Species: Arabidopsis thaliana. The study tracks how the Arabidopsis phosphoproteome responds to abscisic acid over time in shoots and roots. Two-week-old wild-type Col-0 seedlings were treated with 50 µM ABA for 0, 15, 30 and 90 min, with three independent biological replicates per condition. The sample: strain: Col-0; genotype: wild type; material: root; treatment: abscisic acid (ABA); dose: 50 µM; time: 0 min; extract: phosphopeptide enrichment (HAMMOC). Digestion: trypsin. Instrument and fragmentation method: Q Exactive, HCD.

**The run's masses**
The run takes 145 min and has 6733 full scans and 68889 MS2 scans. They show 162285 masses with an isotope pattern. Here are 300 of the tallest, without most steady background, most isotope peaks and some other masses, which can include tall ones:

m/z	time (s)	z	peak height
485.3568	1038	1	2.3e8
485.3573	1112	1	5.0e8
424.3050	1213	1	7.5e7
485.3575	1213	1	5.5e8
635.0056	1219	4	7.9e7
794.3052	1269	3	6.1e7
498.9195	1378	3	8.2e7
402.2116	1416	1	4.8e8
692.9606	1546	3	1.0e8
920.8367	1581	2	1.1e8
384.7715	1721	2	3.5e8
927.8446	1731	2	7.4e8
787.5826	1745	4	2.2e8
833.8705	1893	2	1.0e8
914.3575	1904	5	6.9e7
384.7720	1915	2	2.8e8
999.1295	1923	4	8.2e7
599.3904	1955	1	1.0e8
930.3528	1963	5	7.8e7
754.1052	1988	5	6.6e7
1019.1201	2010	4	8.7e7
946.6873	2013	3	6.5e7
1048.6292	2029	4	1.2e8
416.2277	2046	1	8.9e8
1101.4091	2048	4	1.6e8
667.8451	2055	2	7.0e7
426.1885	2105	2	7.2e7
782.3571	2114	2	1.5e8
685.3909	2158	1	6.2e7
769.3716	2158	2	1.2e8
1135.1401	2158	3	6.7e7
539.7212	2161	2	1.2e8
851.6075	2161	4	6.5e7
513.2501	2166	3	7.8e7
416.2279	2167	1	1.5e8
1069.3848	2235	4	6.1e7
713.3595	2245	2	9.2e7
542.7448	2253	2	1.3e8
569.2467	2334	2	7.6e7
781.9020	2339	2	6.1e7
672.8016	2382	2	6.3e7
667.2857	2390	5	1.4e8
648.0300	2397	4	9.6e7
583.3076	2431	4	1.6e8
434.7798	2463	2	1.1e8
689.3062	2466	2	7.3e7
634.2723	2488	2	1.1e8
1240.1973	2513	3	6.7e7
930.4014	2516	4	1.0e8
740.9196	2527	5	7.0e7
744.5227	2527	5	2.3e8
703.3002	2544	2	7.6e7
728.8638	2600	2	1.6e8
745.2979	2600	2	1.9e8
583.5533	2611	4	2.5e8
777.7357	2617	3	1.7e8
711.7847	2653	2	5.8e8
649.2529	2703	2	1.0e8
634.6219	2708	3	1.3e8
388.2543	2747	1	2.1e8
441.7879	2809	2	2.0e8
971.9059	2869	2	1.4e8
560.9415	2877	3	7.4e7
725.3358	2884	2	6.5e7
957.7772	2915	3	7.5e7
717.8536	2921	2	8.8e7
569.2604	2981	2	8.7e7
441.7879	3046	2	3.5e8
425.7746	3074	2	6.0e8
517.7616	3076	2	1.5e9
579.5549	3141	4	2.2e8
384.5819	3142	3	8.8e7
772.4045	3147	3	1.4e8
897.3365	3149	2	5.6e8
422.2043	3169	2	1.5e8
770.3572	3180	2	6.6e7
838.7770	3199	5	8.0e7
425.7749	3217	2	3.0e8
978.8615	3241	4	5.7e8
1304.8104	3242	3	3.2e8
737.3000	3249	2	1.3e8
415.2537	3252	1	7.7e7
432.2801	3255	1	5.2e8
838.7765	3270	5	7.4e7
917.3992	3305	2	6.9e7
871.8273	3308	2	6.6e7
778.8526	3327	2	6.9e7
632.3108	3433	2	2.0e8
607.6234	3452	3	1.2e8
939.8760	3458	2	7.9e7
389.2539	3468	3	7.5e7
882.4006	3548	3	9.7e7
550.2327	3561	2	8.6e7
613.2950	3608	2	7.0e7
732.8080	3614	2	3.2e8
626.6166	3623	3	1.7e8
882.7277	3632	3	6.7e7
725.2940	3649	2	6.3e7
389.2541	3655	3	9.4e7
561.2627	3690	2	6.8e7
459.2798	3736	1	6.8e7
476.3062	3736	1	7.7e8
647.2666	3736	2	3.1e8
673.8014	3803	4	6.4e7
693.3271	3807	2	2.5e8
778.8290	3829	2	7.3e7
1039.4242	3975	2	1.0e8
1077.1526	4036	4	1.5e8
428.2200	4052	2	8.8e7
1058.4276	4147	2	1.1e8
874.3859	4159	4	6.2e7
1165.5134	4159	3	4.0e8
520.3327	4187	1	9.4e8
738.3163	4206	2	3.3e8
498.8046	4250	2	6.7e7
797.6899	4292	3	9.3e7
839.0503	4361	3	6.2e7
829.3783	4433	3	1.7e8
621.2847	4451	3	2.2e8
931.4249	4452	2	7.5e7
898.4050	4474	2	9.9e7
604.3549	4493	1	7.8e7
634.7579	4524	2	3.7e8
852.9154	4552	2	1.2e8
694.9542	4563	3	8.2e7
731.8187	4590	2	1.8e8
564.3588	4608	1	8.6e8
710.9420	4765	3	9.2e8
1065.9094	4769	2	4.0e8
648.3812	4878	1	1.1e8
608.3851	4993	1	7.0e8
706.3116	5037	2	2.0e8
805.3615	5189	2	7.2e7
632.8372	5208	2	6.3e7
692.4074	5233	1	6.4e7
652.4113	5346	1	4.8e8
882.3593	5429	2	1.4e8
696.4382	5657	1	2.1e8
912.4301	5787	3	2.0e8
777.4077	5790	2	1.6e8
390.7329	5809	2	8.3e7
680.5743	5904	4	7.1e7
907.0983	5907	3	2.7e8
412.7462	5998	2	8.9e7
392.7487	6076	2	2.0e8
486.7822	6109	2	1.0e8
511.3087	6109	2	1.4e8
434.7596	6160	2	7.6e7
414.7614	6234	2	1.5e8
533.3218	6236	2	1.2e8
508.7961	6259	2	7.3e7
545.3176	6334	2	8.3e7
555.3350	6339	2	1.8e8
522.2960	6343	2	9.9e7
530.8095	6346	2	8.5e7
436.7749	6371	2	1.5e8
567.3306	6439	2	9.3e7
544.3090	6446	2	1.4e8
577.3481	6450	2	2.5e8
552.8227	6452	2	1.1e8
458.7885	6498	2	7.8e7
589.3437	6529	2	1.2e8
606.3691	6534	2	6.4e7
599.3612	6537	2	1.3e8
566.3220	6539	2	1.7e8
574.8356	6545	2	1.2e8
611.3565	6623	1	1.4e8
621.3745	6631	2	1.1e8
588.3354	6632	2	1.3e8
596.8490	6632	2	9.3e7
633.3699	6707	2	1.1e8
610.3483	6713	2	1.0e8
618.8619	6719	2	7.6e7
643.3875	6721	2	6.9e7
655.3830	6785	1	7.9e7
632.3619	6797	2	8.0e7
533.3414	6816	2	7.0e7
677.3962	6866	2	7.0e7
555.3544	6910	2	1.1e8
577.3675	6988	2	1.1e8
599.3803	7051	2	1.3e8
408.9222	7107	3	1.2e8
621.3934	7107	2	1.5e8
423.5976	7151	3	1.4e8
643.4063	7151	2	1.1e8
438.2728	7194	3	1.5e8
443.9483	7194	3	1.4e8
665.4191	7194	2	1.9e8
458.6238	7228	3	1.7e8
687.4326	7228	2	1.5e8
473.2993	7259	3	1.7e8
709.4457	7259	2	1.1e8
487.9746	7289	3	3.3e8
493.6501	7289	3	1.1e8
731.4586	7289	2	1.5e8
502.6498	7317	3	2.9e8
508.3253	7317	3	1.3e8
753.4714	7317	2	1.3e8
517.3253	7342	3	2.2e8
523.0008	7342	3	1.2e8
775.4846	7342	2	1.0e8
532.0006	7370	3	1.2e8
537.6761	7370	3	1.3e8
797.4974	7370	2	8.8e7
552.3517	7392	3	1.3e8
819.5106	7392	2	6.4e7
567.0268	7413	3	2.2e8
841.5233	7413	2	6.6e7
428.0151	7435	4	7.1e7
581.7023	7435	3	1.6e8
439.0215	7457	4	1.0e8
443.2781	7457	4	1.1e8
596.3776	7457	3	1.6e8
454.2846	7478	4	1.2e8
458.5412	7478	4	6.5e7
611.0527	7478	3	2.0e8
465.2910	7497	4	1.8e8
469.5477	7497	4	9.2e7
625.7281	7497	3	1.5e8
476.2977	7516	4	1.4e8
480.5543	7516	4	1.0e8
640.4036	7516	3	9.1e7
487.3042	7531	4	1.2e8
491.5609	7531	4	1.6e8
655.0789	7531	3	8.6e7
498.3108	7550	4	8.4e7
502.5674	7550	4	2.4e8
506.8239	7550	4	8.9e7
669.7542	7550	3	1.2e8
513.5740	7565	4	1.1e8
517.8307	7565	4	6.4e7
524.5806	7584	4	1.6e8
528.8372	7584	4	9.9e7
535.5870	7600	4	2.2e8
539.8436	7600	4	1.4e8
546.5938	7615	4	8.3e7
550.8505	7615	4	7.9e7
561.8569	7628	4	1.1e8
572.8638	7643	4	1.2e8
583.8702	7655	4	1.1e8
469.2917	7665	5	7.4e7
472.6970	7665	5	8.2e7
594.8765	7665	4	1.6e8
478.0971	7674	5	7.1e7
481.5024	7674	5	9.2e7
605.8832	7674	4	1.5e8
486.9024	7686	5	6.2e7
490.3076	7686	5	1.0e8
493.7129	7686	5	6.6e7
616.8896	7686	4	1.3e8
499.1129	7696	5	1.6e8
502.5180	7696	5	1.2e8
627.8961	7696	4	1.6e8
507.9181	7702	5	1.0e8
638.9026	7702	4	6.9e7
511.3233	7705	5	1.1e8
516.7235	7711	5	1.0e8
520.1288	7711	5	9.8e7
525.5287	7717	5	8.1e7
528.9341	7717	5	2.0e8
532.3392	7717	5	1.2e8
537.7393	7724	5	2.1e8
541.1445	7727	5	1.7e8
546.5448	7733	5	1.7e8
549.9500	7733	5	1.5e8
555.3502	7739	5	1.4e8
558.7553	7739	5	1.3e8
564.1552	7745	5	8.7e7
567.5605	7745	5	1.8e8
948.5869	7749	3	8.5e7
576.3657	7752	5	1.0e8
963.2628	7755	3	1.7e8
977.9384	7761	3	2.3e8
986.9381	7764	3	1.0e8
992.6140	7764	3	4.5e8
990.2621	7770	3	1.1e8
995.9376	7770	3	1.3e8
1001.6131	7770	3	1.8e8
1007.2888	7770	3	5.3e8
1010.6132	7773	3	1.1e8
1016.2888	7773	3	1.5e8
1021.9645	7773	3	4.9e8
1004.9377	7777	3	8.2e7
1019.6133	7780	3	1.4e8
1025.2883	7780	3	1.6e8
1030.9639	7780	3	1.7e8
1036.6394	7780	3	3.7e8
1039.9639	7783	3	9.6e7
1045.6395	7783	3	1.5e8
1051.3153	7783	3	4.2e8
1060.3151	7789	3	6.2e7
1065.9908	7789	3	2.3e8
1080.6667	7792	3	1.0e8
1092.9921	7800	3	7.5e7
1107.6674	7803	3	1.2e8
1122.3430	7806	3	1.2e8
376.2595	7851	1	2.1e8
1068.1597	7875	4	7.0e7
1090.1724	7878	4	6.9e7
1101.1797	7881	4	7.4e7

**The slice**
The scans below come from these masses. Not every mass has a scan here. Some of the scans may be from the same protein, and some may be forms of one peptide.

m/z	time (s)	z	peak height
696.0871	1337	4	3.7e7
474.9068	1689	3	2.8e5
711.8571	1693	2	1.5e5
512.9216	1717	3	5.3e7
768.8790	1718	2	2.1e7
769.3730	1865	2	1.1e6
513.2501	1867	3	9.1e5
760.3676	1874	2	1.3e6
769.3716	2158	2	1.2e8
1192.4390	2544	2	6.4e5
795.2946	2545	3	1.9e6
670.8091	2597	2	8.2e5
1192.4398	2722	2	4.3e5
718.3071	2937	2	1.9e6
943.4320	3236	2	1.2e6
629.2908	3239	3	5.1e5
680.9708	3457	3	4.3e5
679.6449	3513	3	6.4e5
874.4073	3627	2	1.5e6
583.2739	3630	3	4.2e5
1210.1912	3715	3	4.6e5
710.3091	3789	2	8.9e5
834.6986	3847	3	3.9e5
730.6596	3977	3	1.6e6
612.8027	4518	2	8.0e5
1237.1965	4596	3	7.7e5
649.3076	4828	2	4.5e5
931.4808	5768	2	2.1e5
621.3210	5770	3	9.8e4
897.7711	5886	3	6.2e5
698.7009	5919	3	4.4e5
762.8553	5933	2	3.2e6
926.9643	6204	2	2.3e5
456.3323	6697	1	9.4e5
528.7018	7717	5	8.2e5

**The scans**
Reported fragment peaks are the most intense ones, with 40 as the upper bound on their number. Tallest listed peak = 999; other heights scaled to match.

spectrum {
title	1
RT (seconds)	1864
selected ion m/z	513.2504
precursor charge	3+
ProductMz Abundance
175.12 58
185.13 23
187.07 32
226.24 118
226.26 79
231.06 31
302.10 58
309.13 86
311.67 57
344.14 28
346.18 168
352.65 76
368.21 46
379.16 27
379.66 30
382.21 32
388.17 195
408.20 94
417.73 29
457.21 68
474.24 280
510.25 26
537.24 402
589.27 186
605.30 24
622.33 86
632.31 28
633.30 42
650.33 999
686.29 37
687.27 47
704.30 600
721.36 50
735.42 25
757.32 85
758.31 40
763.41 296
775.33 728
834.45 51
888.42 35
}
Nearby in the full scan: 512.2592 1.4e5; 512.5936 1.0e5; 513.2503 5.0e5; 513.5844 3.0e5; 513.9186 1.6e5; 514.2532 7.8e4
Candidate: NGHVEIIAN[+0.9840]DQGNR
Reliability: 99%
Protein: Heat shock 70 kDa protein BIP1 (BIP1, Q9LKR3) (or a close relative)
Assignments: 175.12 = y1 | 185.13 = internal-IA | 187.07 = internal-AN[+0.9840] | 231.06 = internal-N[+0.9840]D | 302.10 = internal-AN[+0.9840]D | 309.13 = b3 | 344.14 = y6-NH3²⁺ | 346.18 = y3 | 352.65 = y6²⁺ | 379.16 = y7-H2O²⁺ | 379.66 = y7-NH3²⁺ | 382.21 = b7²⁺ | 388.17 = y7²⁺ | 408.20 = b4 | 417.73 = b8²⁺ | 457.21 = y4-NH3 | 474.24 = y4 | 537.24 = b5 | 589.27 = y5 | 622.33 = a6 | 632.31 = b6-H2O | 633.30 = b6-NH3 | 650.33 = b6 | 686.29 = y6-H2O | 687.27 = y6-NH3 | 704.30 = y6 | 735.42 = a7 | 757.32 = y7-H2O | 763.41 = b7 | 775.33 = y7 | 834.45 = b8 | 888.42 = y8

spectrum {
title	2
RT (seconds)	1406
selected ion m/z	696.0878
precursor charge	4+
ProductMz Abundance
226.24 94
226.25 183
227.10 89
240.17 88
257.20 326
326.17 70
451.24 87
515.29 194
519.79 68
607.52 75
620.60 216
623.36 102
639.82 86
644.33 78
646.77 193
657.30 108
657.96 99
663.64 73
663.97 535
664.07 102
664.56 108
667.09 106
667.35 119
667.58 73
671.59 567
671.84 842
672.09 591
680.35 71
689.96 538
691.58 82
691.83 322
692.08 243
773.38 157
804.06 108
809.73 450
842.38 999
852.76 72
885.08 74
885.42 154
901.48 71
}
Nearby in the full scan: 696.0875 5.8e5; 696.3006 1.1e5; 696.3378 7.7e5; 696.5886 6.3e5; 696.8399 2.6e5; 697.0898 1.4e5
Candidate: unassigned

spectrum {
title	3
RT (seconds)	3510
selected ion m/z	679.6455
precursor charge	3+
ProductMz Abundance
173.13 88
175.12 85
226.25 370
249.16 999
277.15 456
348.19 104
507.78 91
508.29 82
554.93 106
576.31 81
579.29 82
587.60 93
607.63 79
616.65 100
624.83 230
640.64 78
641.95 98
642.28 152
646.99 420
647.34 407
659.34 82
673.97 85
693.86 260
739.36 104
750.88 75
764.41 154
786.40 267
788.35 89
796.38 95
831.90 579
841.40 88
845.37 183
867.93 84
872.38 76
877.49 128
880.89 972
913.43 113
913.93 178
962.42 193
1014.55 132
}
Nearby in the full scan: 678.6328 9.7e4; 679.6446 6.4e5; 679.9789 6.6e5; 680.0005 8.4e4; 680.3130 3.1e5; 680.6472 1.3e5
Candidate: LYANC[+57.0215]S[+79.9663]PHHIQQFVSR
Reliability: 99%
Protein: TATA-binding protein-associated factor BTAF1 (BTAF1, B5BT18)
Assignments: 175.12 = y1 | 249.16 = a2 | 277.15 = b2 | 348.19 = b3 | 507.78 = y8²⁺ | 508.29 = y4 | 576.31 = y9²⁺ | 587.60 = y14³⁺ | 624.83 = y10²⁺ | 641.95 = y15³⁺ | 642.28 = y15³⁺+i | 659.34 = y11-H3PO4²⁺ | 673.97 = p-NH3³⁺ | 739.36 = y12-H3PO4²⁺ | 764.41 = y6 | 788.35 = y12²⁺ | 796.38 = y13-H3PO4²⁺ | 831.90 = y14-H3PO4²⁺ | 845.37 = y13²⁺ | 872.38 = y14-NH3²⁺ | 877.49 = y7 | 880.89 = y14²⁺ | 913.43 = y15-H3PO4²⁺ | 913.93 = y15-H3PO4²⁺+i | 962.42 = y15²⁺ | 1014.55 = y8

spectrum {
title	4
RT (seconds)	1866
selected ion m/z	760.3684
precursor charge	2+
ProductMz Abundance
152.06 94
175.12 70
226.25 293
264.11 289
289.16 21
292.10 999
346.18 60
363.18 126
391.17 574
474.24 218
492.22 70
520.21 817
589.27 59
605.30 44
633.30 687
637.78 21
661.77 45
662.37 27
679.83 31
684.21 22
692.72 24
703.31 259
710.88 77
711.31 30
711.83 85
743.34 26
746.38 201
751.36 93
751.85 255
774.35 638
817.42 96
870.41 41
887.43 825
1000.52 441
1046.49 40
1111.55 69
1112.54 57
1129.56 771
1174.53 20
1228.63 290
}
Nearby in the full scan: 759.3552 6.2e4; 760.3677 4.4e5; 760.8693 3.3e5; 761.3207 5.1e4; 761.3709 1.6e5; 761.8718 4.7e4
Relative to scan 1, this peptide measures about 18.01 Da lighter. Recurring here: scan 1's y1, y3, y4 and y5.
Candidate: N[-17.0265]GHVEIIANDQGNR
Reliability: 70%
Protein: Heat shock 70 kDa protein BIP1 (BIP1, Q9LKR3) (or a close relative), if the peptide is right
Assignments: 175.12 = y1 | 264.11 = a3 | 289.16 = y2 | 292.10 = b3 | 346.18 = y3 | 363.18 = a4 | 391.17 = b4 | 474.24 = y4 | 492.22 = a5 | 520.21 = b5 | 589.27 = y5 | 605.30 = a6 | 633.30 = b6 | 703.31 = y6 | 746.38 = b7 | 751.36 = p-H2O²⁺ | 751.85 = p-NH3²⁺ | 774.35 = y7 | 817.42 = b8 | 870.41 = y8-NH3 | 887.43 = y8 | 1000.52 = y9 | 1046.49 = b10 | 1111.55 = y10-H2O | 1112.54 = y10-NH3 | 1129.56 = y10 | 1228.63 = y11

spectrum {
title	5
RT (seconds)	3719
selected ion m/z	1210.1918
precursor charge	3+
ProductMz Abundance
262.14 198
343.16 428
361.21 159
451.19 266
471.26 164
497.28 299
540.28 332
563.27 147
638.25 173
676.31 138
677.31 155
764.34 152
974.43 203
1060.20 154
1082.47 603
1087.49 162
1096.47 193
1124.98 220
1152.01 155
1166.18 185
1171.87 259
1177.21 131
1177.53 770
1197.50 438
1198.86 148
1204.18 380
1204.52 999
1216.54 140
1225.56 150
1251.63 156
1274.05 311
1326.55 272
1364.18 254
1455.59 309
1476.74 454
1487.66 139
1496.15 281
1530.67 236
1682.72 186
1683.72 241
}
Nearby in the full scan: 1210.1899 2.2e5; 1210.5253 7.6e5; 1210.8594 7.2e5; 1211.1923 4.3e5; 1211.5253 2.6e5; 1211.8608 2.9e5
Candidate: no confident match

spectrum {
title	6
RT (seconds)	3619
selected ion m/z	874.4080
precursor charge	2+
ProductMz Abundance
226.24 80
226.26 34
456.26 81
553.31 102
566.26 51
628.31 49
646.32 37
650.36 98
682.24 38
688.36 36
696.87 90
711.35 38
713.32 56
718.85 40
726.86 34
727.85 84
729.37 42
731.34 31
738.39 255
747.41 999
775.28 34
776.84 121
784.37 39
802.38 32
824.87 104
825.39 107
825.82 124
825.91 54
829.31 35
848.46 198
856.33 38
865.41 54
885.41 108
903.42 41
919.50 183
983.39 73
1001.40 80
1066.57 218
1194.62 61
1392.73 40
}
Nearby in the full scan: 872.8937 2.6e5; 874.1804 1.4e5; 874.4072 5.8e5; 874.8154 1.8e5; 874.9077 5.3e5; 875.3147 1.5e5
Candidate: SST[+79.9663]PTQFATPPPPPSR
Reliability: 85%
Could also be: S[+79.9663]STPTQFATPPPPPSR - 5%
Protein: DNA replication licensing factor MCM4 (MCM4, Q0WVF5)
Assignments (first sequence): 456.26 = y4 | 553.31 = y5 | 646.32 = internal-PTQFAT | 650.36 = y6 | 682.24 = b6 | 696.87 = y13²⁺ | 731.34 = b7-H3PO4 | 738.39 = y14-H3PO4²⁺ | 747.41 = y7 | 802.38 = b8-H3PO4 | 829.31 = b7 | 848.46 = y8 | 865.41 = p-H2O²⁺ | 903.42 = b9-H3PO4 | 919.50 = y9 | 983.39 = b9-H2O | 1001.40 = b9 | 1066.57 = y10 | 1194.62 = y11 | 1392.73 = y13

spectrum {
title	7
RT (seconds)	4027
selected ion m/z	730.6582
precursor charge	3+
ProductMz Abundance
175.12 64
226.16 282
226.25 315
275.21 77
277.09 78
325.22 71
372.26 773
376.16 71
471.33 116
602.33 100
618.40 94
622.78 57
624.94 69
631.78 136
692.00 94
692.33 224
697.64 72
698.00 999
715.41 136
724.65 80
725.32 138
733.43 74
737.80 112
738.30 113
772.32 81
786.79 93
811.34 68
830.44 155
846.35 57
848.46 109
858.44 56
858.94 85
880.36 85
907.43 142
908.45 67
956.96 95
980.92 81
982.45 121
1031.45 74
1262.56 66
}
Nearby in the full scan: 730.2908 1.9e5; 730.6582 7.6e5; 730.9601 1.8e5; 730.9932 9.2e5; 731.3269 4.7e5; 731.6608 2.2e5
Candidate: KPVYNLDDS[+79.9663]DDDDFVPKK
Reliability: 99%
Protein: CHD3-type chromatin-remodeling factor PICKLE (PKL, Q9S775)
Assignments: 226.16 = b2 | 275.21 = y2 | 325.22 = b3 | 372.26 = y3 | 471.33 = y4 | 602.33 = b5 | 618.40 = y5 | 622.78 = b11-H3PO4²⁺ | 631.78 = y11-H3PO4²⁺ | 698.00 = p-H3PO4³⁺ | 715.41 = b6 | 724.65 = p-H2O³⁺ | 733.43 = y6 | 737.80 = b13-H3PO4²⁺ | 738.30 = b13-H3PO4²⁺+i | 786.79 = b13²⁺ | 811.34 = b14-H3PO4²⁺ | 830.44 = b7 | 848.46 = y7 | 982.45 = y17-H3PO4²⁺ | 1031.45 = y17²⁺ | 1262.56 = y11-H3PO4

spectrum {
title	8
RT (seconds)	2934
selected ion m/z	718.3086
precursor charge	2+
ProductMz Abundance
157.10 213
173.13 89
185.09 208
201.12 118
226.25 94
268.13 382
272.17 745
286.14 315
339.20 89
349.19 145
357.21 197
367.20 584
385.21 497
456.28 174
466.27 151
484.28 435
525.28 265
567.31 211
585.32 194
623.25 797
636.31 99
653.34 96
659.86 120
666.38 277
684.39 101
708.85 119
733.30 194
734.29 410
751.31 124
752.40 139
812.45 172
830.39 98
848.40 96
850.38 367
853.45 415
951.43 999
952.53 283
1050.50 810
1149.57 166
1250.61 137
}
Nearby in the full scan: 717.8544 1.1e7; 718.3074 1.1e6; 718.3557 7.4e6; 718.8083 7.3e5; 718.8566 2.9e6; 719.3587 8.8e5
Candidate: AM[+15.9949]S[+79.9663]ALSSFGQNAR
Reliability: 30%
Could also be: AM[+15.9949]SALS[+79.9663]SFGQNAR - 25%
Protein: Peroxisome biogenesis protein 16 (PEX16, Q8S8S1), if the peptide is right
Assignments (first sequence): 848.40 = y8-H2O | 850.38 = b9-H3PO4

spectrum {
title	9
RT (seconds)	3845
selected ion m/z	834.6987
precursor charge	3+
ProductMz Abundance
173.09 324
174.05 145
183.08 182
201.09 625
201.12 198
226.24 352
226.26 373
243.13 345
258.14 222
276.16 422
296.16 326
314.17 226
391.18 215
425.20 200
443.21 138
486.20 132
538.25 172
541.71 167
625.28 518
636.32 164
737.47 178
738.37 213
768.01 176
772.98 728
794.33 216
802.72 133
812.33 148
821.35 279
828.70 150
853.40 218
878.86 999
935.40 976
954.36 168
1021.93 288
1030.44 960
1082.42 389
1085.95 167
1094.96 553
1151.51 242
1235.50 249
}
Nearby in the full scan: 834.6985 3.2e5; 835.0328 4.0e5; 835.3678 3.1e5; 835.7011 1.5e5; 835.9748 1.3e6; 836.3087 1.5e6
Candidate: EALEW[+3.9949]LDENQNSEKEEYDEK
Reliability: 40%
Protein: Heat shock 70 kDa protein BIP1 (BIP1, Q9LKR3) (or a close relative), if the peptide is right
Assignments: 173.09 = a2 | 183.08 = b2-H2O | 201.09 = b2 | 243.13 = internal-LE | 258.14 = y2-H2O | 276.16 = y2 | 296.16 = b3-H2O | 314.17 = b3 | 391.18 = y3 | 425.20 = b4-H2O | 443.21 = b4 | 486.20 = internal-ENQN | 768.01 = y18³⁺ | 812.33 = y6 | 821.35 = y13²⁺ | 828.70 = p-H2O³⁺ | 878.86 = y14²⁺ | 935.40 = y15²⁺ | 1021.93 = y16-NH3²⁺ | 1030.44 = y16²⁺ | 1085.95 = y17-H2O²⁺ | 1094.96 = y17²⁺ | 1151.51 = y18²⁺

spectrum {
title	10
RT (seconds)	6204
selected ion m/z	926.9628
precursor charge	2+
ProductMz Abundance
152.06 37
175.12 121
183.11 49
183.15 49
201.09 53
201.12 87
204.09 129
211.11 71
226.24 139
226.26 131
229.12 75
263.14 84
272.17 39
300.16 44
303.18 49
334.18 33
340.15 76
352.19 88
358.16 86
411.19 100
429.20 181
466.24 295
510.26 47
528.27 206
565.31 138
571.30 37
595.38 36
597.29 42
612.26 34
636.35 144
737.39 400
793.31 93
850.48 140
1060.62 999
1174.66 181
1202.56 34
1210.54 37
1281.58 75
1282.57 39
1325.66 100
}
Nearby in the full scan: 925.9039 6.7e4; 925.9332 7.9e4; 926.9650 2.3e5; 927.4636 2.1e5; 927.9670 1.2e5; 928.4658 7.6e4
Candidate: EVEAVC[+47.9847]NPIITAVYQR
Reliability: 90%
Protein: Heat shock 70 kDa protein BIP1 (BIP1, Q9LKR3) (or a close relative)
Assignments: 175.12 = y1 | 201.09 = internal-EA | 201.12 = a2 | 211.11 = b2-H2O | 229.12 = b2 | 263.14 = internal-VY | 300.16 = internal-VEA | 303.18 = y2 | 340.15 = b3-H2O | 358.16 = b3 | 411.19 = b4-H2O | 429.20 = b4 | 466.24 = y3 | 510.26 = b5-H2O | 528.27 = b5 | 565.31 = y4 | 595.38 = internal-PIITAV | 636.35 = y5 | 737.39 = y6 | 793.31 = b7 | 850.48 = y7 | 1060.62 = y9 | 1174.66 = y10 | 1325.66 = y11

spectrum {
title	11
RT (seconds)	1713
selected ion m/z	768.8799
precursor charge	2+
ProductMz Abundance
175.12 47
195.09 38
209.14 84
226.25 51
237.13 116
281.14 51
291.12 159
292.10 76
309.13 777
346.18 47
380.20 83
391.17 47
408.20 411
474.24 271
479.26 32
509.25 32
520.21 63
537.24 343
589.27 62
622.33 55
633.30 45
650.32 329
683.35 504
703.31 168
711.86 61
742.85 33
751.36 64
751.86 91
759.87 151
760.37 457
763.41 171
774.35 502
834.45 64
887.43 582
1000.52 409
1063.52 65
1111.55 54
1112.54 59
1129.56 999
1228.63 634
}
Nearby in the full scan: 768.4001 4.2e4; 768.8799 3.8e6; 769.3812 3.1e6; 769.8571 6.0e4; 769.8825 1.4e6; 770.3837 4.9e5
Against scan 1, this peptide measures about 0.98 Da lighter. Recurring here: scan 1's b5, b6, b7, b8, y1, y3, y4 and y5. Moved by the same mass: scan 1's y6 to 703.31, y7 to 774.35, y8 to 887.43.
Candidate: NGHVEIIANDQGNR
Reliability: 99%
Protein: Heat shock 70 kDa protein BIP1 (BIP1, Q9LKR3) (or a close relative)
Assignments: 175.12 = y1 | 195.09 = internal-GH | 209.14 = internal-HV-CO | 237.13 = internal-HV | 281.14 = a3 | 291.12 = b3-H2O | 292.10 = b3-NH3 | 309.13 = b3 | 346.18 = y3 | 380.20 = a4 | 391.17 = b4-NH3 | 408.20 = b4 | 474.24 = y4 | 479.26 = internal-HVEI | 509.25 = a5 | 520.21 = b5-NH3 | 537.24 = b5 | 589.27 = y5 | 622.33 = a6 | 633.30 = b6-NH3 | 650.32 = b6 | 683.35 = y12²⁺ | 703.31 = y6 | 711.86 = y13²⁺ | 759.87 = p-H2O²⁺ | 760.37 = p-NH3²⁺ | 763.41 = b7 | 774.35 = y7 | 834.45 = b8 | 887.43 = y8 | 1000.52 = y9 | 1063.52 = b10 | 1111.55 = y10-H2O | 1112.54 = y10-NH3 | 1129.56 = y10 | 1228.63 = y11

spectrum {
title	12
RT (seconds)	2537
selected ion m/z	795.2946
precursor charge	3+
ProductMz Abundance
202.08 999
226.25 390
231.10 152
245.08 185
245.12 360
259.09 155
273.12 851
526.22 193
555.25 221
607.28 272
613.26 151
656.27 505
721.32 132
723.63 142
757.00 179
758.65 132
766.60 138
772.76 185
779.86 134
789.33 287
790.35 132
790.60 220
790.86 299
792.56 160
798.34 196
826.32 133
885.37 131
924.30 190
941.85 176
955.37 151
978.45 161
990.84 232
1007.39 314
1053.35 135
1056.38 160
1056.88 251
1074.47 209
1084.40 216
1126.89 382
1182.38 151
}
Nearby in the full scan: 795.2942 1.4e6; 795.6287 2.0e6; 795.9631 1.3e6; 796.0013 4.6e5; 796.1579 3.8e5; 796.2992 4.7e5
Candidate: SGGAPGGAGGESSTEEEDES[+79.9663]HDEL
Reliability: 90%
Protein: Heat shock 70 kDa protein BIP1 (BIP1, Q9LKR3)
Assignments: 202.08 = b3 | 231.10 = internal-TE | 245.08 = internal-ED | 245.12 = a4 | 259.09 = internal-EE | 273.12 = b4 | 555.25 = b8 | 798.34 = b11 | 826.32 = y7-H3PO4 | 885.37 = b12 | 924.30 = y7 | 955.37 = y8-H3PO4 | 1007.39 = y20-H3PO4²⁺ | 1053.35 = y8 | 1056.38 = y20²⁺ | 1056.88 = y20²⁺+i | 1084.40 = y9-H3PO4 | 1126.89 = b23²⁺ | 1182.38 = y9

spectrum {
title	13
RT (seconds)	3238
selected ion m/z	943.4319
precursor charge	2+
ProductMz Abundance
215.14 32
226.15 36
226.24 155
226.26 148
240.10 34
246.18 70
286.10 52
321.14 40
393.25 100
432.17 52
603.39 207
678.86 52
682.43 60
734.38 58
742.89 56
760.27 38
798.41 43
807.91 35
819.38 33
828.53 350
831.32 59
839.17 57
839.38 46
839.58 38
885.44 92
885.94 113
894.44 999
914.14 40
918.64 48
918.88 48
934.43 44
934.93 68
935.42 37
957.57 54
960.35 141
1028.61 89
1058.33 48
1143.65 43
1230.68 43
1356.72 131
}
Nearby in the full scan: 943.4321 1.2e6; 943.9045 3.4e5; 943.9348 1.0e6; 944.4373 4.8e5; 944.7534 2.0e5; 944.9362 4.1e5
Candidate: SSEQGS[+79.9663]SDAEPKPIFVK
Reliability: 95%
Protein: CHD3-type chromatin-remodeling factor PICKLE (PKL, Q9S775)
Assignments: 226.15 = internal-PK | 246.18 = y2 | 286.10 = b3-H2O | 393.25 = y3 | 432.17 = b4 | 603.39 = y5 | 678.86 = y13-H3PO4²⁺ | 682.43 = internal-PKPIFV | 742.89 = y14-H3PO4²⁺ | 760.27 = b8-H3PO4 | 828.53 = y7 | 831.32 = b9-H3PO4 | 894.44 = p-H3PO4²⁺ | 934.43 = p-H2O²⁺ | 934.93 = p-H2O²⁺+i | 957.57 = y8 | 960.35 = b10-H3PO4 | 1028.61 = y9 | 1058.33 = b10 | 1143.65 = y10 | 1230.68 = y11 | 1356.72 = y13-H3PO4

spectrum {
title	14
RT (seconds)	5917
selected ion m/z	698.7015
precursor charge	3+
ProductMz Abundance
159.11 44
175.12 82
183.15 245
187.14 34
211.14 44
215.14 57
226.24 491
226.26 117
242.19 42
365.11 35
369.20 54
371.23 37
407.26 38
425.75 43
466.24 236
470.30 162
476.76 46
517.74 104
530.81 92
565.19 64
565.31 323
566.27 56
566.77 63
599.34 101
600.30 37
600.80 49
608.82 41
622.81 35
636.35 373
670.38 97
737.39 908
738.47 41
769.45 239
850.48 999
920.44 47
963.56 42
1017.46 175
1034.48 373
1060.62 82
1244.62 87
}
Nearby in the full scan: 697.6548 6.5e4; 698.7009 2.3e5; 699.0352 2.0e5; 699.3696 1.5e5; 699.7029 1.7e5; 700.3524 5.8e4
Against scan 10, the neutral mass is about 241.17 Da heavier. Shared peaks include scan 10's y1, y3, y4, y5, y6, y7 and y9. Shifted by that mass: that scan's b2 to 470.30 (b4 here), b3 to 599.34 (b5 here), b4 to 670.38 (b6 here), b5 to 769.45 (b7 here), b7 to 1034.48 (b9 here).
Candidate: LKEVEAVC[+47.9847]NPIITAVYQR
Reliability: 90%
Protein: Heat shock 70 kDa protein BIP1 (BIP1, Q9LKR3) (or a close relative)
Assignments: 175.12 = y1 | 183.15 = internal-PI-CO | 187.14 = internal-IT-CO | 211.14 = internal-PI | 215.14 = internal-IT | 242.19 = b2 | 365.11 = internal-VC[+47.9847]N | 369.20 = y6²⁺ | 371.23 = b3 | 425.75 = y7²⁺ | 466.24 = y3 | 470.30 = b4 | 517.74 = b9²⁺ | 530.81 = y9²⁺ | 565.31 = y4 | 566.27 = b10²⁺ | 566.77 = b10²⁺+i | 599.34 = b5 | 622.81 = b11²⁺ | 636.35 = y5 | 670.38 = b6 | 737.39 = y6 | 769.45 = b7 | 850.48 = y7 | 920.44 = b8 | 963.56 = y8 | 1017.46 = b9-NH3 | 1034.48 = b9 | 1060.62 = y9 | 1244.62 = b11

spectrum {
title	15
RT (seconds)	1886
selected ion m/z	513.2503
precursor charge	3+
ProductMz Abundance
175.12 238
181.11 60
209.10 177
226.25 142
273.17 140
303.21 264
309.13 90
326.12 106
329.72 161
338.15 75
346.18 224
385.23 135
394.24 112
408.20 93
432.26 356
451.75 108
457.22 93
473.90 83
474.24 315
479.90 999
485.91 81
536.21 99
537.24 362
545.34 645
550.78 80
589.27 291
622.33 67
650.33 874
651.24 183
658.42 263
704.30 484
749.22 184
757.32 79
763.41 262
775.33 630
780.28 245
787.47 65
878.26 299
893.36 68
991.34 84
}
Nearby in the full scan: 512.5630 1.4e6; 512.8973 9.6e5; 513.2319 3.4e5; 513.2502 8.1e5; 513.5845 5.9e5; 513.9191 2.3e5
Same precursor as scan 1 and at about the same time. Shared peaks include that scan's b6, b7, y1, y3, y4, y5, y6 and y7.
Candidate: NGHVEIIAN[+0.9840]DQGNR
Reliability: 99%
Protein: Heat shock 70 kDa protein BIP1 (BIP1, Q9LKR3) (or a close relative)
Assignments: 175.12 = y1 | 309.13 = b3 | 346.18 = y3 | 408.20 = b4 | 457.22 = y4-NH3 | 474.24 = y4 | 537.24 = b5 | 589.27 = y5 | 622.33 = a6 | 650.33 = b6 | 704.30 = y6 | 757.32 = y7-H2O | 763.41 = b7 | 775.33 = y7

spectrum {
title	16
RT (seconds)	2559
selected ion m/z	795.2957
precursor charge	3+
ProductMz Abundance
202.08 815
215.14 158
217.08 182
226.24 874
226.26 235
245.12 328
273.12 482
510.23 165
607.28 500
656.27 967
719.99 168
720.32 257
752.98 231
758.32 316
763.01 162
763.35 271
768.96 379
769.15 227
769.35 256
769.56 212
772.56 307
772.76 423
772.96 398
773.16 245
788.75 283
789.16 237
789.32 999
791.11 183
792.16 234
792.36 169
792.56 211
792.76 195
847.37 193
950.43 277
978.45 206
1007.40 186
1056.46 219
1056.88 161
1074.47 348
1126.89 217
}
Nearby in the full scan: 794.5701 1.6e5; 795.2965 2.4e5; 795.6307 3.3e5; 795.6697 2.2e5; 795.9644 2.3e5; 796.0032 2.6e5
Candidate: SGGAPGGAGGESSTEEEDES[+79.9663]HDEL
Reliability: 45%
Could also be: SGGAPGGAGGESS[+79.9663]TEEEDESHDEL - 5%; SGGAPGGAGGES[+79.9663]STEEEDESHDEL - 5%
Protein: Heat shock 70 kDa protein BIP1 (BIP1, Q9LKR3), if the peptide is right
Assignments (first sequence): 202.08 = b3 | 245.12 = a4 | 273.12 = b4 | 1007.40 = y20-H3PO4²⁺ | 1126.89 = b23²⁺

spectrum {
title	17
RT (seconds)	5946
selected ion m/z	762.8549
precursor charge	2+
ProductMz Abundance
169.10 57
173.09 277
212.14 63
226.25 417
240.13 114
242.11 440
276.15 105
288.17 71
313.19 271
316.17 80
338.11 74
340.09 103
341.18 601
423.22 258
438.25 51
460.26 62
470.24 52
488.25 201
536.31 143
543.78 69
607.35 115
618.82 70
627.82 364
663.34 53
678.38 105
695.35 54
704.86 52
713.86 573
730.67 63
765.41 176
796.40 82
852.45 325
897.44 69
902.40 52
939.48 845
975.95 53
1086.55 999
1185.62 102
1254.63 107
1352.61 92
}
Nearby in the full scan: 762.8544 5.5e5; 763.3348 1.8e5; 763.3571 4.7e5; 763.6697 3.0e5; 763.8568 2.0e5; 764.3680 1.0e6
Candidate: TAS[+79.9663]VFSSSAALFEK
Reliability: 99%
Protein: ARM repeat superfamily protein (At2g41830, F4ILW4)
Assignments: 173.09 = b2 | 242.11 = b3-H3PO4 | 276.15 = y2 | 338.11 = internal-AS[+79.9663]V | 340.09 = b3 | 341.18 = b4-H3PO4 | 423.22 = y3 | 470.24 = y9²⁺ | 488.25 = b5-H3PO4 | 536.31 = y4 | 543.78 = y10²⁺ | 607.35 = y5 | 627.82 = y12-H3PO4²⁺ | 663.34 = y13-H3PO4²⁺ | 678.38 = y6 | 713.86 = p-H3PO4²⁺ | 765.41 = y7 | 852.45 = y8 | 939.48 = y9 | 1086.55 = y10 | 1185.62 = y11 | 1254.63 = y12-H3PO4 | 1352.61 = y12

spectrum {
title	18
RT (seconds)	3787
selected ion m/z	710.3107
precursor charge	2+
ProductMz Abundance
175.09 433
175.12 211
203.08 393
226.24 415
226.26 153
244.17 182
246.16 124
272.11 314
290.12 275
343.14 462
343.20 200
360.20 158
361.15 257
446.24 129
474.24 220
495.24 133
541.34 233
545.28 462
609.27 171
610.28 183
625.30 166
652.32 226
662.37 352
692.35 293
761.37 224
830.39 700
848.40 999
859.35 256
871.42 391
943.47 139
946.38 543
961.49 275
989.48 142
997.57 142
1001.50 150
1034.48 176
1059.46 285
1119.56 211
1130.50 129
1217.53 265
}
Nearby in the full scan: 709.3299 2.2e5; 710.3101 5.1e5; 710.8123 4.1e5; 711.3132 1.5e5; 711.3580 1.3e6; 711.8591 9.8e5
Candidate: AMSALSS[+79.9663]FGQNAR
Reliability: 99%
Protein: Peroxisome biogenesis protein 16 (PEX16, Q8S8S1)
Assignments: 175.09 = a2 | 175.12 = y1 | 203.08 = b2 | 246.16 = y2 | 272.11 = b3-H2O | 290.12 = b3 | 343.14 = b4-H2O | 360.20 = y3 | 361.15 = b4 | 446.24 = a5 | 474.24 = b5 | 545.28 = y5 | 609.27 = y11²⁺ | 692.35 = y6 | 761.37 = y7-H3PO4 | 848.40 = y8-H3PO4 | 859.35 = y7 | 946.38 = y8 | 961.49 = y9-H3PO4 | 1059.46 = y9 | 1119.56 = y11-H3PO4 | 1130.50 = y10 | 1217.53 = y11

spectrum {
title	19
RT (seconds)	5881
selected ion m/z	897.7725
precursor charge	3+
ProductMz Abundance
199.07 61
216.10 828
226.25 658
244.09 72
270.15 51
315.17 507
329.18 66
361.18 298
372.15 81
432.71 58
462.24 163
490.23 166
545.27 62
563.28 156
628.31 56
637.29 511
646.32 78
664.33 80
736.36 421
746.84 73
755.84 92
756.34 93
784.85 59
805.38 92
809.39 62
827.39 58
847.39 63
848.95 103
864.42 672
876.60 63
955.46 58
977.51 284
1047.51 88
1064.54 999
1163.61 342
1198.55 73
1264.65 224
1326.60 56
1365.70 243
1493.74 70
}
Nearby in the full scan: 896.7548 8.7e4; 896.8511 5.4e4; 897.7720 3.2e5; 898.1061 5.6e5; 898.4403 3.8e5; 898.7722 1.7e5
Candidate: SQVFTTYQDQQTTVSIQVFEGER
Reliability: 99%
Protein: Heat shock 70 kDa protein BIP1 (BIP1, Q9LKR3) (or a close relative)
Assignments: 199.07 = b2-NH3 | 216.10 = b2 | 244.09 = internal-QD | 315.17 = b3 | 329.18 = internal-SIQ | 361.18 = y3 | 372.15 = internal-QDQ | 432.71 = y7²⁺ | 462.24 = b4 | 490.23 = y4 | 545.27 = b5-H2O | 563.28 = b5 | 637.29 = y5 | 646.32 = b6-H2O | 664.33 = b6 | 736.36 = y6 | 809.39 = b7-H2O | 827.39 = b7 | 847.39 = y7-NH3 | 864.42 = y7 | 955.46 = b8 | 977.51 = y8 | 1047.51 = y9-NH3 | 1064.54 = y9 | 1163.61 = y10 | 1198.55 = b10 | 1264.65 = y11 | 1326.60 = b11 | 1365.70 = y12

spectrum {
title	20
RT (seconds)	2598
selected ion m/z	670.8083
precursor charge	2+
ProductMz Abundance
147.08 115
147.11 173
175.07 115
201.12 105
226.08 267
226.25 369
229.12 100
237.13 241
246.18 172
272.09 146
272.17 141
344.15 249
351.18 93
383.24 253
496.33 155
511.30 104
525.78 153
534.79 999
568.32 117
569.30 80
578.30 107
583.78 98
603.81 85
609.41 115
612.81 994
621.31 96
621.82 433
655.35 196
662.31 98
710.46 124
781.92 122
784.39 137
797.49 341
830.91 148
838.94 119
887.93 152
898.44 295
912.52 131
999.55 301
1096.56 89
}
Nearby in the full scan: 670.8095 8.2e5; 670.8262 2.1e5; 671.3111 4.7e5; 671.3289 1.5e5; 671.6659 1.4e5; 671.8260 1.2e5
Candidate: SSS[+79.9663]SDSTLLHVK
Reliability: 90%
Could also be: SSSS[+79.9663]DSTLLHVK - 5%
Protein: Senescence-associated carboxylesterase 101 (SAG101, Q4F883)
Assignments (first sequence): 147.08 = a2 | 147.11 = y1 | 175.07 = b2 | 237.13 = internal-HV | 246.18 = y2 | 383.24 = y3 | 496.33 = y4 | 534.79 = y10-H3PO4²⁺ | 578.30 = y11-H3PO4²⁺ | 583.78 = y10²⁺ | 609.41 = y5 | 621.82 = p-H3PO4²⁺ | 710.46 = y6 | 797.49 = y7 | 912.52 = y8 | 999.55 = y9
Apparently also in the isolation window: DLDVNESGPPAAR, 2+, precursor 670.83. Ions: 229.12 = b2 | 344.15 = b3 | 511.30 = y5 | 568.32 = y6 | 655.35 = y7 | 784.39 = y8 | 898.44 = y9

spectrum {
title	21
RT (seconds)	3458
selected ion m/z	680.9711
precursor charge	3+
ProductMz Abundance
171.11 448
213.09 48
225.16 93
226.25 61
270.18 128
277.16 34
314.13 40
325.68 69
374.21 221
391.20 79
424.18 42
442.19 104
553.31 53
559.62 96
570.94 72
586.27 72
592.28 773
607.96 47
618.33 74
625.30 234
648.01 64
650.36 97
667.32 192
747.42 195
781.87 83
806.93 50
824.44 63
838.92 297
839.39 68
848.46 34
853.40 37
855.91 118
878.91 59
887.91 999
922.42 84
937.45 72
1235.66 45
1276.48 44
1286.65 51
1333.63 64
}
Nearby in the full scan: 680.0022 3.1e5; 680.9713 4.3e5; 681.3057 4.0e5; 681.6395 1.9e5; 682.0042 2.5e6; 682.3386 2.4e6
Candidate: GRSS[+79.9663]T[+79.9663]PTQFATPPPPPSR
Reliability: 15%
Could also be: GRS[+79.9663]ST[+79.9663]PTQFATPPPPPSR - 10%; GRSST[+79.9663]PT[+79.9663]QFATPPPPPSR - 10%; GRS[+79.9663]S[+79.9663]TPTQFATPPPPPSR - 5%
Protein: DNA replication licensing factor MCM4 (MCM4, Q0WVF5), if the peptide is right
Assignments (first sequence): 277.16 = y5²⁺ | 325.68 = y6²⁺ | 374.21 = y7²⁺ | 553.31 = y5 | 650.36 = y6 | 747.42 = y7 | 848.46 = y8 | 1276.48 = b11-H2O

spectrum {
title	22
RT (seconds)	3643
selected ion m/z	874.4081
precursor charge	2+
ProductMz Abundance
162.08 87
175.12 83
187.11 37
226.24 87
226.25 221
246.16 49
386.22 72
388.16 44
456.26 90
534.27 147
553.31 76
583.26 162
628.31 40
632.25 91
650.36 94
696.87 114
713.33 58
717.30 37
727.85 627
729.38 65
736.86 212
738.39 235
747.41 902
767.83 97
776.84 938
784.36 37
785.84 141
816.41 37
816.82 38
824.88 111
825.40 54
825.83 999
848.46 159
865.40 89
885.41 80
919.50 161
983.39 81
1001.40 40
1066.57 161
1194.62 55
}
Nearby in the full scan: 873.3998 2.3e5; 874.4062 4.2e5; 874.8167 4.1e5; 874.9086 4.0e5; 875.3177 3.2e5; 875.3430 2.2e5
Same precursor as scan 6 and at about the same time. Shared peaks include that scan's y5, y6, y7, y8, y9, y10, y11 and y13²⁺.
Candidate: SST[+79.9663]PTQFATPPPPPSR
Reliability: 75%
Could also be: SSTPT[+79.9663]QFATPPPPPSR - 20%
Protein: DNA replication licensing factor MCM4 (MCM4, Q0WVF5)
Assignments (first sequence): 175.12 = y1 | 456.26 = y4 | 553.31 = y5 | 650.36 = y6 | 696.87 = y13²⁺ | 738.39 = y14-H3PO4²⁺ | 747.41 = y7 | 848.46 = y8 | 865.40 = p-H2O²⁺ | 919.50 = y9 | 983.39 = b9-H2O | 1001.40 = b9 | 1066.57 = y10 | 1194.62 = y11

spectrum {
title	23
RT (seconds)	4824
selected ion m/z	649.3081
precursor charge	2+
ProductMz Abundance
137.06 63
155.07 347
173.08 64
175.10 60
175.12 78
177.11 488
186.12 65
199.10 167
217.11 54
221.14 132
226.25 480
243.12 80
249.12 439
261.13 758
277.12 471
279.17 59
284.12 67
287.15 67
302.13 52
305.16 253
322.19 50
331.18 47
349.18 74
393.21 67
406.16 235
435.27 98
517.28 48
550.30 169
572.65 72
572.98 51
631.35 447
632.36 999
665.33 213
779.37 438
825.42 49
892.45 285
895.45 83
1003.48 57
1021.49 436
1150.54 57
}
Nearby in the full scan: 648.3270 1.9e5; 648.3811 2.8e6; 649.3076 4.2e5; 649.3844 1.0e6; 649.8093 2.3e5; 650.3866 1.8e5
Candidate: FEELNN[+0.9840]DLFR
Reliability: 98%
Protein: Heat shock 70 kDa protein BIP1 (BIP1, Q9LKR3) (or a close relative)
Assignments: 175.12 = y1 | 249.12 = a2 | 277.12 = b2 | 305.16 = y2-NH3 | 322.19 = y2 | 406.16 = b3 | 435.27 = y3 | 550.30 = y4 | 665.33 = y5 | 779.37 = y6 | 892.45 = y7 | 1003.48 = y8-H2O | 1021.49 = y8 | 1150.54 = y9

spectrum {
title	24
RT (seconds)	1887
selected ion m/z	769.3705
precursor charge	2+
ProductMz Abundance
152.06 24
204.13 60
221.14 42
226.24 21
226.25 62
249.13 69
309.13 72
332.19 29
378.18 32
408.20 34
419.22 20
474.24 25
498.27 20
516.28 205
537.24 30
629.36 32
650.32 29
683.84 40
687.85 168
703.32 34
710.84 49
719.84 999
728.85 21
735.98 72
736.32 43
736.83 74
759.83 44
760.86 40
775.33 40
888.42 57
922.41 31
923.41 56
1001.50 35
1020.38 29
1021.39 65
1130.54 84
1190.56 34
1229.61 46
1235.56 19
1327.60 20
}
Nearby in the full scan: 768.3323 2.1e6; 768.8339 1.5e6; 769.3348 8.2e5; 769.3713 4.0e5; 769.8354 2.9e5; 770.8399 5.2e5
The same neutral mass as scan 15, in a different charge state and at about the same time. Shared peaks include scan 15's b3, b4, b5, b6, y4 and y7.
Candidate: NGHVEIIAN[+0.9840]DQGNR
Reliability: 80%
Protein: Heat shock 70 kDa protein BIP1 (BIP1, Q9LKR3) (or a close relative), if the peptide is right
Assignments: 309.13 = b3 | 408.20 = b4 | 474.24 = y4 | 537.24 = b5 | 650.32 = b6 | 683.84 = y12²⁺ | 760.86 = p-NH3²⁺ | 775.33 = y7 | 888.42 = y8 | 1001.50 = y9 | 1130.54 = y10 | 1229.61 = y11

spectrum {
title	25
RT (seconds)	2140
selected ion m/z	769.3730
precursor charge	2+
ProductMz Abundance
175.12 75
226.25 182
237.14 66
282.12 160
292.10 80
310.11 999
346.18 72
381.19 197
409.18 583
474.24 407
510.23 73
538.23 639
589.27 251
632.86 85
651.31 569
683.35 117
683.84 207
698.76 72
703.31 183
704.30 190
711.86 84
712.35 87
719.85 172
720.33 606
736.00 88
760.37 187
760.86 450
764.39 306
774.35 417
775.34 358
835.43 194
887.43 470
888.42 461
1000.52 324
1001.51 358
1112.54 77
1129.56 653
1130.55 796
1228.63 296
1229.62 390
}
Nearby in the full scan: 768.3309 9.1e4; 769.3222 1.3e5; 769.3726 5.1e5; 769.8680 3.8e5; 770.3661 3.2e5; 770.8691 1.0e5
The same neutral mass as scan 1, in a different charge state, but 5 min later. A modification may sit on another residue here, which would move the fragments between the two sites. Recurring here: that scan's y1, y3, y4 and y5.
Candidate: N[+0.9840]GHVEIIANDQGNR
Reliability: 90%
Protein: Heat shock 70 kDa protein BIP1 (BIP1, Q9LKR3) (or a close relative)
Assignments: 175.12 = y1 | 237.14 = internal-HV | 282.12 = a3 | 292.10 = b3-H2O | 310.11 = b3 | 346.18 = y3 | 381.19 = a4 | 409.18 = b4 | 474.24 = y4 | 510.23 = a5 | 538.23 = b5 | 589.27 = y5 | 651.31 = b6 | 683.35 = y12²⁺ | 703.31 = y6 | 711.86 = y13²⁺ | 760.37 = p-H2O²⁺ | 760.86 = p-NH3²⁺ | 764.39 = b7 | 774.35 = y7 | 835.43 = b8 | 887.43 = y8 | 1000.52 = y9 | 1112.54 = y10-NH3 | 1129.56 = y10 | 1228.63 = y11

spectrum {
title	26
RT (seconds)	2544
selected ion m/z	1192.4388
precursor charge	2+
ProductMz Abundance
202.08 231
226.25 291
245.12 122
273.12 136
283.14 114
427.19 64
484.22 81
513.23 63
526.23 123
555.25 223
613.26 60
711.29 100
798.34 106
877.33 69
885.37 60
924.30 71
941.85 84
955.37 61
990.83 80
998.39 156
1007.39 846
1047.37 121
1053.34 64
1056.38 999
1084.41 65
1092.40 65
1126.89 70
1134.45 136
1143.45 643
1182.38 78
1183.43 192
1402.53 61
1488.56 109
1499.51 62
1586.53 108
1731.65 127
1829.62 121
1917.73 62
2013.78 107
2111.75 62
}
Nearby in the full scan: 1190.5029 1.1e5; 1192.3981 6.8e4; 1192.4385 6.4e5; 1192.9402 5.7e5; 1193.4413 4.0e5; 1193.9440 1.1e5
Same neutral mass as scan 12, at another charge and at about the same time. Recurring here: scan 12's b8, b11, b12, b23²⁺, y7, y8, y9 and y20²⁺.
Candidate: SGGAPGGAGGESSTEEEDES[+79.9663]HDEL
Reliability: 99%
Protein: Heat shock 70 kDa protein BIP1 (BIP1, Q9LKR3)
Assignments: 202.08 = b3 | 245.12 = a4 | 273.12 = b4 | 283.14 = internal-GGAP | 427.19 = b6 | 484.22 = b7 | 513.23 = y4 | 555.25 = b8 | 711.29 = y6-H3PO4 | 798.34 = b11 | 885.37 = b12 | 924.30 = y7 | 955.37 = y8-H3PO4 | 1007.39 = y20-H3PO4²⁺ | 1047.37 = y20-H2O²⁺ | 1053.34 = y8 | 1056.38 = y20²⁺ | 1084.41 = y9-H3PO4 | 1126.89 = b23²⁺ | 1143.45 = p-H3PO4²⁺ | 1182.38 = y9 | 1183.43 = p-H2O²⁺ | 1488.56 = y13-H3PO4 | 1499.51 = y12 | 1586.53 = y13 | 1731.65 = y16-H3PO4 | 1829.62 = y16 | 2013.78 = y20-H3PO4 | 2111.75 = y20

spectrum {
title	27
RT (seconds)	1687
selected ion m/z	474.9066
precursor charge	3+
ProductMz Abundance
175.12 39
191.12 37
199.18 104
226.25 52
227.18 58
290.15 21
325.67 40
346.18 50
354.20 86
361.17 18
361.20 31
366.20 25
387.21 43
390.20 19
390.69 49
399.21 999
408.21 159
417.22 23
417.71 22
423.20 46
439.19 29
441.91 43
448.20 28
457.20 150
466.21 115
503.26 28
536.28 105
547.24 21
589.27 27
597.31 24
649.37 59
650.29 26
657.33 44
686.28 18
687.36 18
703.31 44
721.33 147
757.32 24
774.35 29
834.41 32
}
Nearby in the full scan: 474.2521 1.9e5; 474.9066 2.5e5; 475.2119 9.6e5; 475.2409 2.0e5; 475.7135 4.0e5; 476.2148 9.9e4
Compared with scan 11, the neutral mass is about 114.05 Da lighter. The peaks in common include that scan's y1, y3, y5, y6 and y7. Moved by the same mass: scan 11's b5 to 423.20 (b4 here), b6 to 536.28 (b5 here), b7 to 649.37 (b6 here).
Candidate: GHVEIIANDQGNR
Reliability: 99%
Protein: Heat shock 70 kDa protein BIP1 (BIP1, Q9LKR3) (or a close relative)
Assignments: 175.12 = y1 | 346.18 = y3 | 423.20 = b4 | 536.28 = b5 | 589.27 = y5 | 649.37 = b6 | 686.28 = y6-NH3 | 703.31 = y6 | 757.32 = y7-NH3 | 774.35 = y7

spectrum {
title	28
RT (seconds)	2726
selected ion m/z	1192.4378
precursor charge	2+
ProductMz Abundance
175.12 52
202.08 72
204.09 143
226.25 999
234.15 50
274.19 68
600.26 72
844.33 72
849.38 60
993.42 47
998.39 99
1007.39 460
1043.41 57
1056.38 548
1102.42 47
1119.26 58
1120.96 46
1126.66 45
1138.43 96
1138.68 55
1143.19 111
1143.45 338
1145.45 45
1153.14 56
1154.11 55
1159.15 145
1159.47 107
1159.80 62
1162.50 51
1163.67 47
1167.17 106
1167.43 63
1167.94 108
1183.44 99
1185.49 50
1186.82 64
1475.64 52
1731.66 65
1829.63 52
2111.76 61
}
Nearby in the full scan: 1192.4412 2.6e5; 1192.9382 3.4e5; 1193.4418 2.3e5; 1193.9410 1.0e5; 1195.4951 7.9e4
Candidate: SGGAPGGAGGES[+79.9663]STEEEDESHDEL
Reliability: 35%
Could also be: SGGAPGGAGGESS[+79.9663]TEEEDESHDEL - 35%; SGGAPGGAGGESST[+79.9663]EEEDESHDEL - 15%
Protein: Heat shock 70 kDa protein BIP1 (BIP1, Q9LKR3)
Assignments (first sequence): 202.08 = b3 | 600.26 = y5 | 844.33 = y7 | 1007.39 = y20-H3PO4²⁺ | 1056.38 = y20²⁺ | 1102.42 = y9 | 1143.45 = p-H3PO4²⁺ | 1183.44 = p-H2O²⁺ | 1731.66 = y16-H3PO4 | 1829.63 = y16 | 2111.76 = y20

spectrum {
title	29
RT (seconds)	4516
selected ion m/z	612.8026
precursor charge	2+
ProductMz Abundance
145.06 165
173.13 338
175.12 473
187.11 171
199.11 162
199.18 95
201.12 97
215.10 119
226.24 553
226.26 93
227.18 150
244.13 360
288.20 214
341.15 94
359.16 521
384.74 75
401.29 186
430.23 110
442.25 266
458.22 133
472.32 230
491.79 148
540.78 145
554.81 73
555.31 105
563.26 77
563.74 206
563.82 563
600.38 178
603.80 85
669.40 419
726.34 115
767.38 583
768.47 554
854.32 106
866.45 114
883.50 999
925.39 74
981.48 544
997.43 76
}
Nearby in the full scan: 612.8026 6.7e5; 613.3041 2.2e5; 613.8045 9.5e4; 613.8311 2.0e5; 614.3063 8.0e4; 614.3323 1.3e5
Candidate: SGVDVS[+79.9663]QALIR
Reliability: 99%
Protein: Zinc transporter 2 (ZIP2, Q9LTH9)
Assignments: 145.06 = b2 | 175.12 = y1 | 187.11 = internal-VD-CO | 199.18 = internal-LI-CO | 215.10 = internal-VD | 227.18 = internal-LI | 244.13 = b3 | 288.20 = y2 | 341.15 = b4-H2O | 359.16 = b4 | 384.74 = y7-H3PO4²⁺ | 401.29 = y3 | 430.23 = a5 | 442.25 = y8-H3PO4²⁺ | 458.22 = b5 | 472.32 = y4 | 491.79 = y9-H3PO4²⁺ | 540.78 = y9²⁺ | 563.82 = p-H3PO4²⁺ | 600.38 = y5 | 603.80 = p-H2O²⁺ | 669.40 = y6-H3PO4 | 726.34 = b8-H3PO4 | 767.38 = y6 | 768.47 = y7-H3PO4 | 866.45 = y7 | 883.50 = y8-H3PO4 | 981.48 = y8

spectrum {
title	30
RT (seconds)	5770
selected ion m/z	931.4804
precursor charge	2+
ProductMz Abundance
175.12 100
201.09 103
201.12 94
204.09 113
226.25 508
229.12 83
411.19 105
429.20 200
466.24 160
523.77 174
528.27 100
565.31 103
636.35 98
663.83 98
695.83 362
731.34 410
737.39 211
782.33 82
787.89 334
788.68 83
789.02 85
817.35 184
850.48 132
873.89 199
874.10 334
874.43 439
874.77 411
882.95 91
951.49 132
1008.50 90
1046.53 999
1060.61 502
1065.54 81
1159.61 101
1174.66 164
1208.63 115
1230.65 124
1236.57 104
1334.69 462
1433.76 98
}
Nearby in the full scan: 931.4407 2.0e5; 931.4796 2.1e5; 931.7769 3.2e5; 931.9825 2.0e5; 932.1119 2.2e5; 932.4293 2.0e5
Compared with scan 10, this peptide measures about 9.04 Da heavier. Recurring here: scan 10's y1, y3, y4, y5, y6, y7, y9 and y10. Moved by the same mass: that scan's y11 to 1334.69.
Candidate: EVEAVC[+57.0215]NPIITAVYQR
Reliability: 99%
Protein: Heat shock 70 kDa protein BIP1 (BIP1, Q9LKR3) (or a close relative)
Assignments: 175.12 = y1 | 201.12 = a2 | 229.12 = b2 | 411.19 = b4-H2O | 429.20 = b4 | 466.24 = y3 | 528.27 = b5 | 565.31 = y4 | 636.35 = y5 | 737.39 = y6 | 850.48 = y7 | 1060.61 = y9 | 1174.66 = y10 | 1334.69 = y11 | 1433.76 = y12

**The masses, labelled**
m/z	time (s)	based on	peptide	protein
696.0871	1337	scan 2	no label	-
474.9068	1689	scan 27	GHVEIIANDQGNR	BIP1 (or a close relative)
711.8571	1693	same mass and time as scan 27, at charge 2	GHVEIIANDQGNR	BIP1 (or a close relative)
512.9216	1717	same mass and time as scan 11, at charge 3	NGHVEIIANDQGNR	BIP1 (or a close relative)
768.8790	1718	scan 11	NGHVEIIANDQGNR	BIP1 (or a close relative)
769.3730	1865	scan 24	NGHVEIIAN[+0.9840]DQGNR (uncertain)	BIP1 (or a close relative), if the peptide is right
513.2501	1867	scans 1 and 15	NGHVEIIAN[+0.9840]DQGNR	BIP1 (or a close relative)
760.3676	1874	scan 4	N[-17.0265]GHVEIIANDQGNR (uncertain)	BIP1 (or a close relative), if the peptide is right
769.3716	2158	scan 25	N[+0.9840]GHVEIIANDQGNR	BIP1 (or a close relative)
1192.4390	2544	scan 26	SGGAPGGAGGESSTEEEDES[+79.9663]HDEL	BIP1
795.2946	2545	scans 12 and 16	SGGAPGGAGGESSTEEEDES[+79.9663]HDEL	BIP1
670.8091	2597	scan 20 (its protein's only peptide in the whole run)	SSS[+79.9663]SDSTLLHVK (site uncertain)	SAG101 (rests on one peptide)
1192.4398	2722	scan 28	SGGAPGGAGGES[+79.9663]STEEEDESHDEL (site uncertain)	BIP1
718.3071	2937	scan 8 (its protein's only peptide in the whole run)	AM[+15.9949]S[+79.9663]ALSSFGQNAR (only a guess)	PEX16, if the peptide is right (rests on one peptide)
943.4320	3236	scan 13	SSEQGS[+79.9663]SDAEPKPIFVK	PKL
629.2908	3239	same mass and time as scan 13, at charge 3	SSEQGS[+79.9663]SDAEPKPIFVK	PKL
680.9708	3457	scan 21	GRSS[+79.9663]T[+79.9663]PTQFATPPPPPSR (only a guess)	MCM4, if the peptide is right
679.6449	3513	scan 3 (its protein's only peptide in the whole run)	LYANC[+57.0215]S[+79.9663]PHHIQQFVSR	BTAF1 (rests on one peptide)
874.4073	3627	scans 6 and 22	SST[+79.9663]PTQFATPPPPPSR (site uncertain)	MCM4
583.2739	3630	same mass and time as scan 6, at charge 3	SST[+79.9663]PTQFATPPPPPSR (site uncertain)	MCM4
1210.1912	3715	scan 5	no label	-
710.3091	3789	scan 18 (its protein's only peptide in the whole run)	AMSALSS[+79.9663]FGQNAR	PEX16 (rests on one peptide)
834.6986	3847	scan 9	EALEW[+3.9949]LDENQNSEKEEYDEK (only a guess)	BIP1 (or a close relative), if the peptide is right
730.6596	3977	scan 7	KPVYNLDDS[+79.9663]DDDDFVPKK	PKL
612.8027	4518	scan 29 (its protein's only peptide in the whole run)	SGVDVS[+79.9663]QALIR	ZIP2 (rests on one peptide)
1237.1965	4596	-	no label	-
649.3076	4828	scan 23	FEELNN[+0.9840]DLFR	BIP1 (or a close relative)
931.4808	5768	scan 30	EVEAVC[+57.0215]NPIITAVYQR	BIP1 (or a close relative)
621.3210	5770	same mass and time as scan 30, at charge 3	EVEAVC[+57.0215]NPIITAVYQR	BIP1 (or a close relative)
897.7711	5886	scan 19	SQVFTTYQDQQTTVSIQVFEGER	BIP1 (or a close relative)
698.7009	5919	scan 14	LKEVEAVC[+47.9847]NPIITAVYQR	BIP1 (or a close relative)
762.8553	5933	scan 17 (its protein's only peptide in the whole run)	TAS[+79.9663]VFSSSAALFEK	ARM repeat superfamily protein (F4ILW4) (rests on one peptide)
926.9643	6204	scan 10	EVEAVC[+47.9847]NPIITAVYQR	BIP1 (or a close relative)
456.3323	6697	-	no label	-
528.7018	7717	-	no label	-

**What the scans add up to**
- Scans 1, 10, 11, 12, 14, 15, 19, 23, 25, 26, 27, 28 and 30: 7 peptides of Heat shock 70 kDa protein BIP1 (BIP1, Q9LKR3). These scans cover residues 54-67, 333-342, 456-478 and 628-669 of its 669 residues. 6 of the peptides could also come from a close relative. Scans 4, 9, 16 and 24 may belong here too.
- Scans 7 and 13: 2 peptides of CHD3-type chromatin-remodeling factor PICKLE (PKL, Q9S775). These scans cover residues 15-32 and 113-129 of its 1384 residues.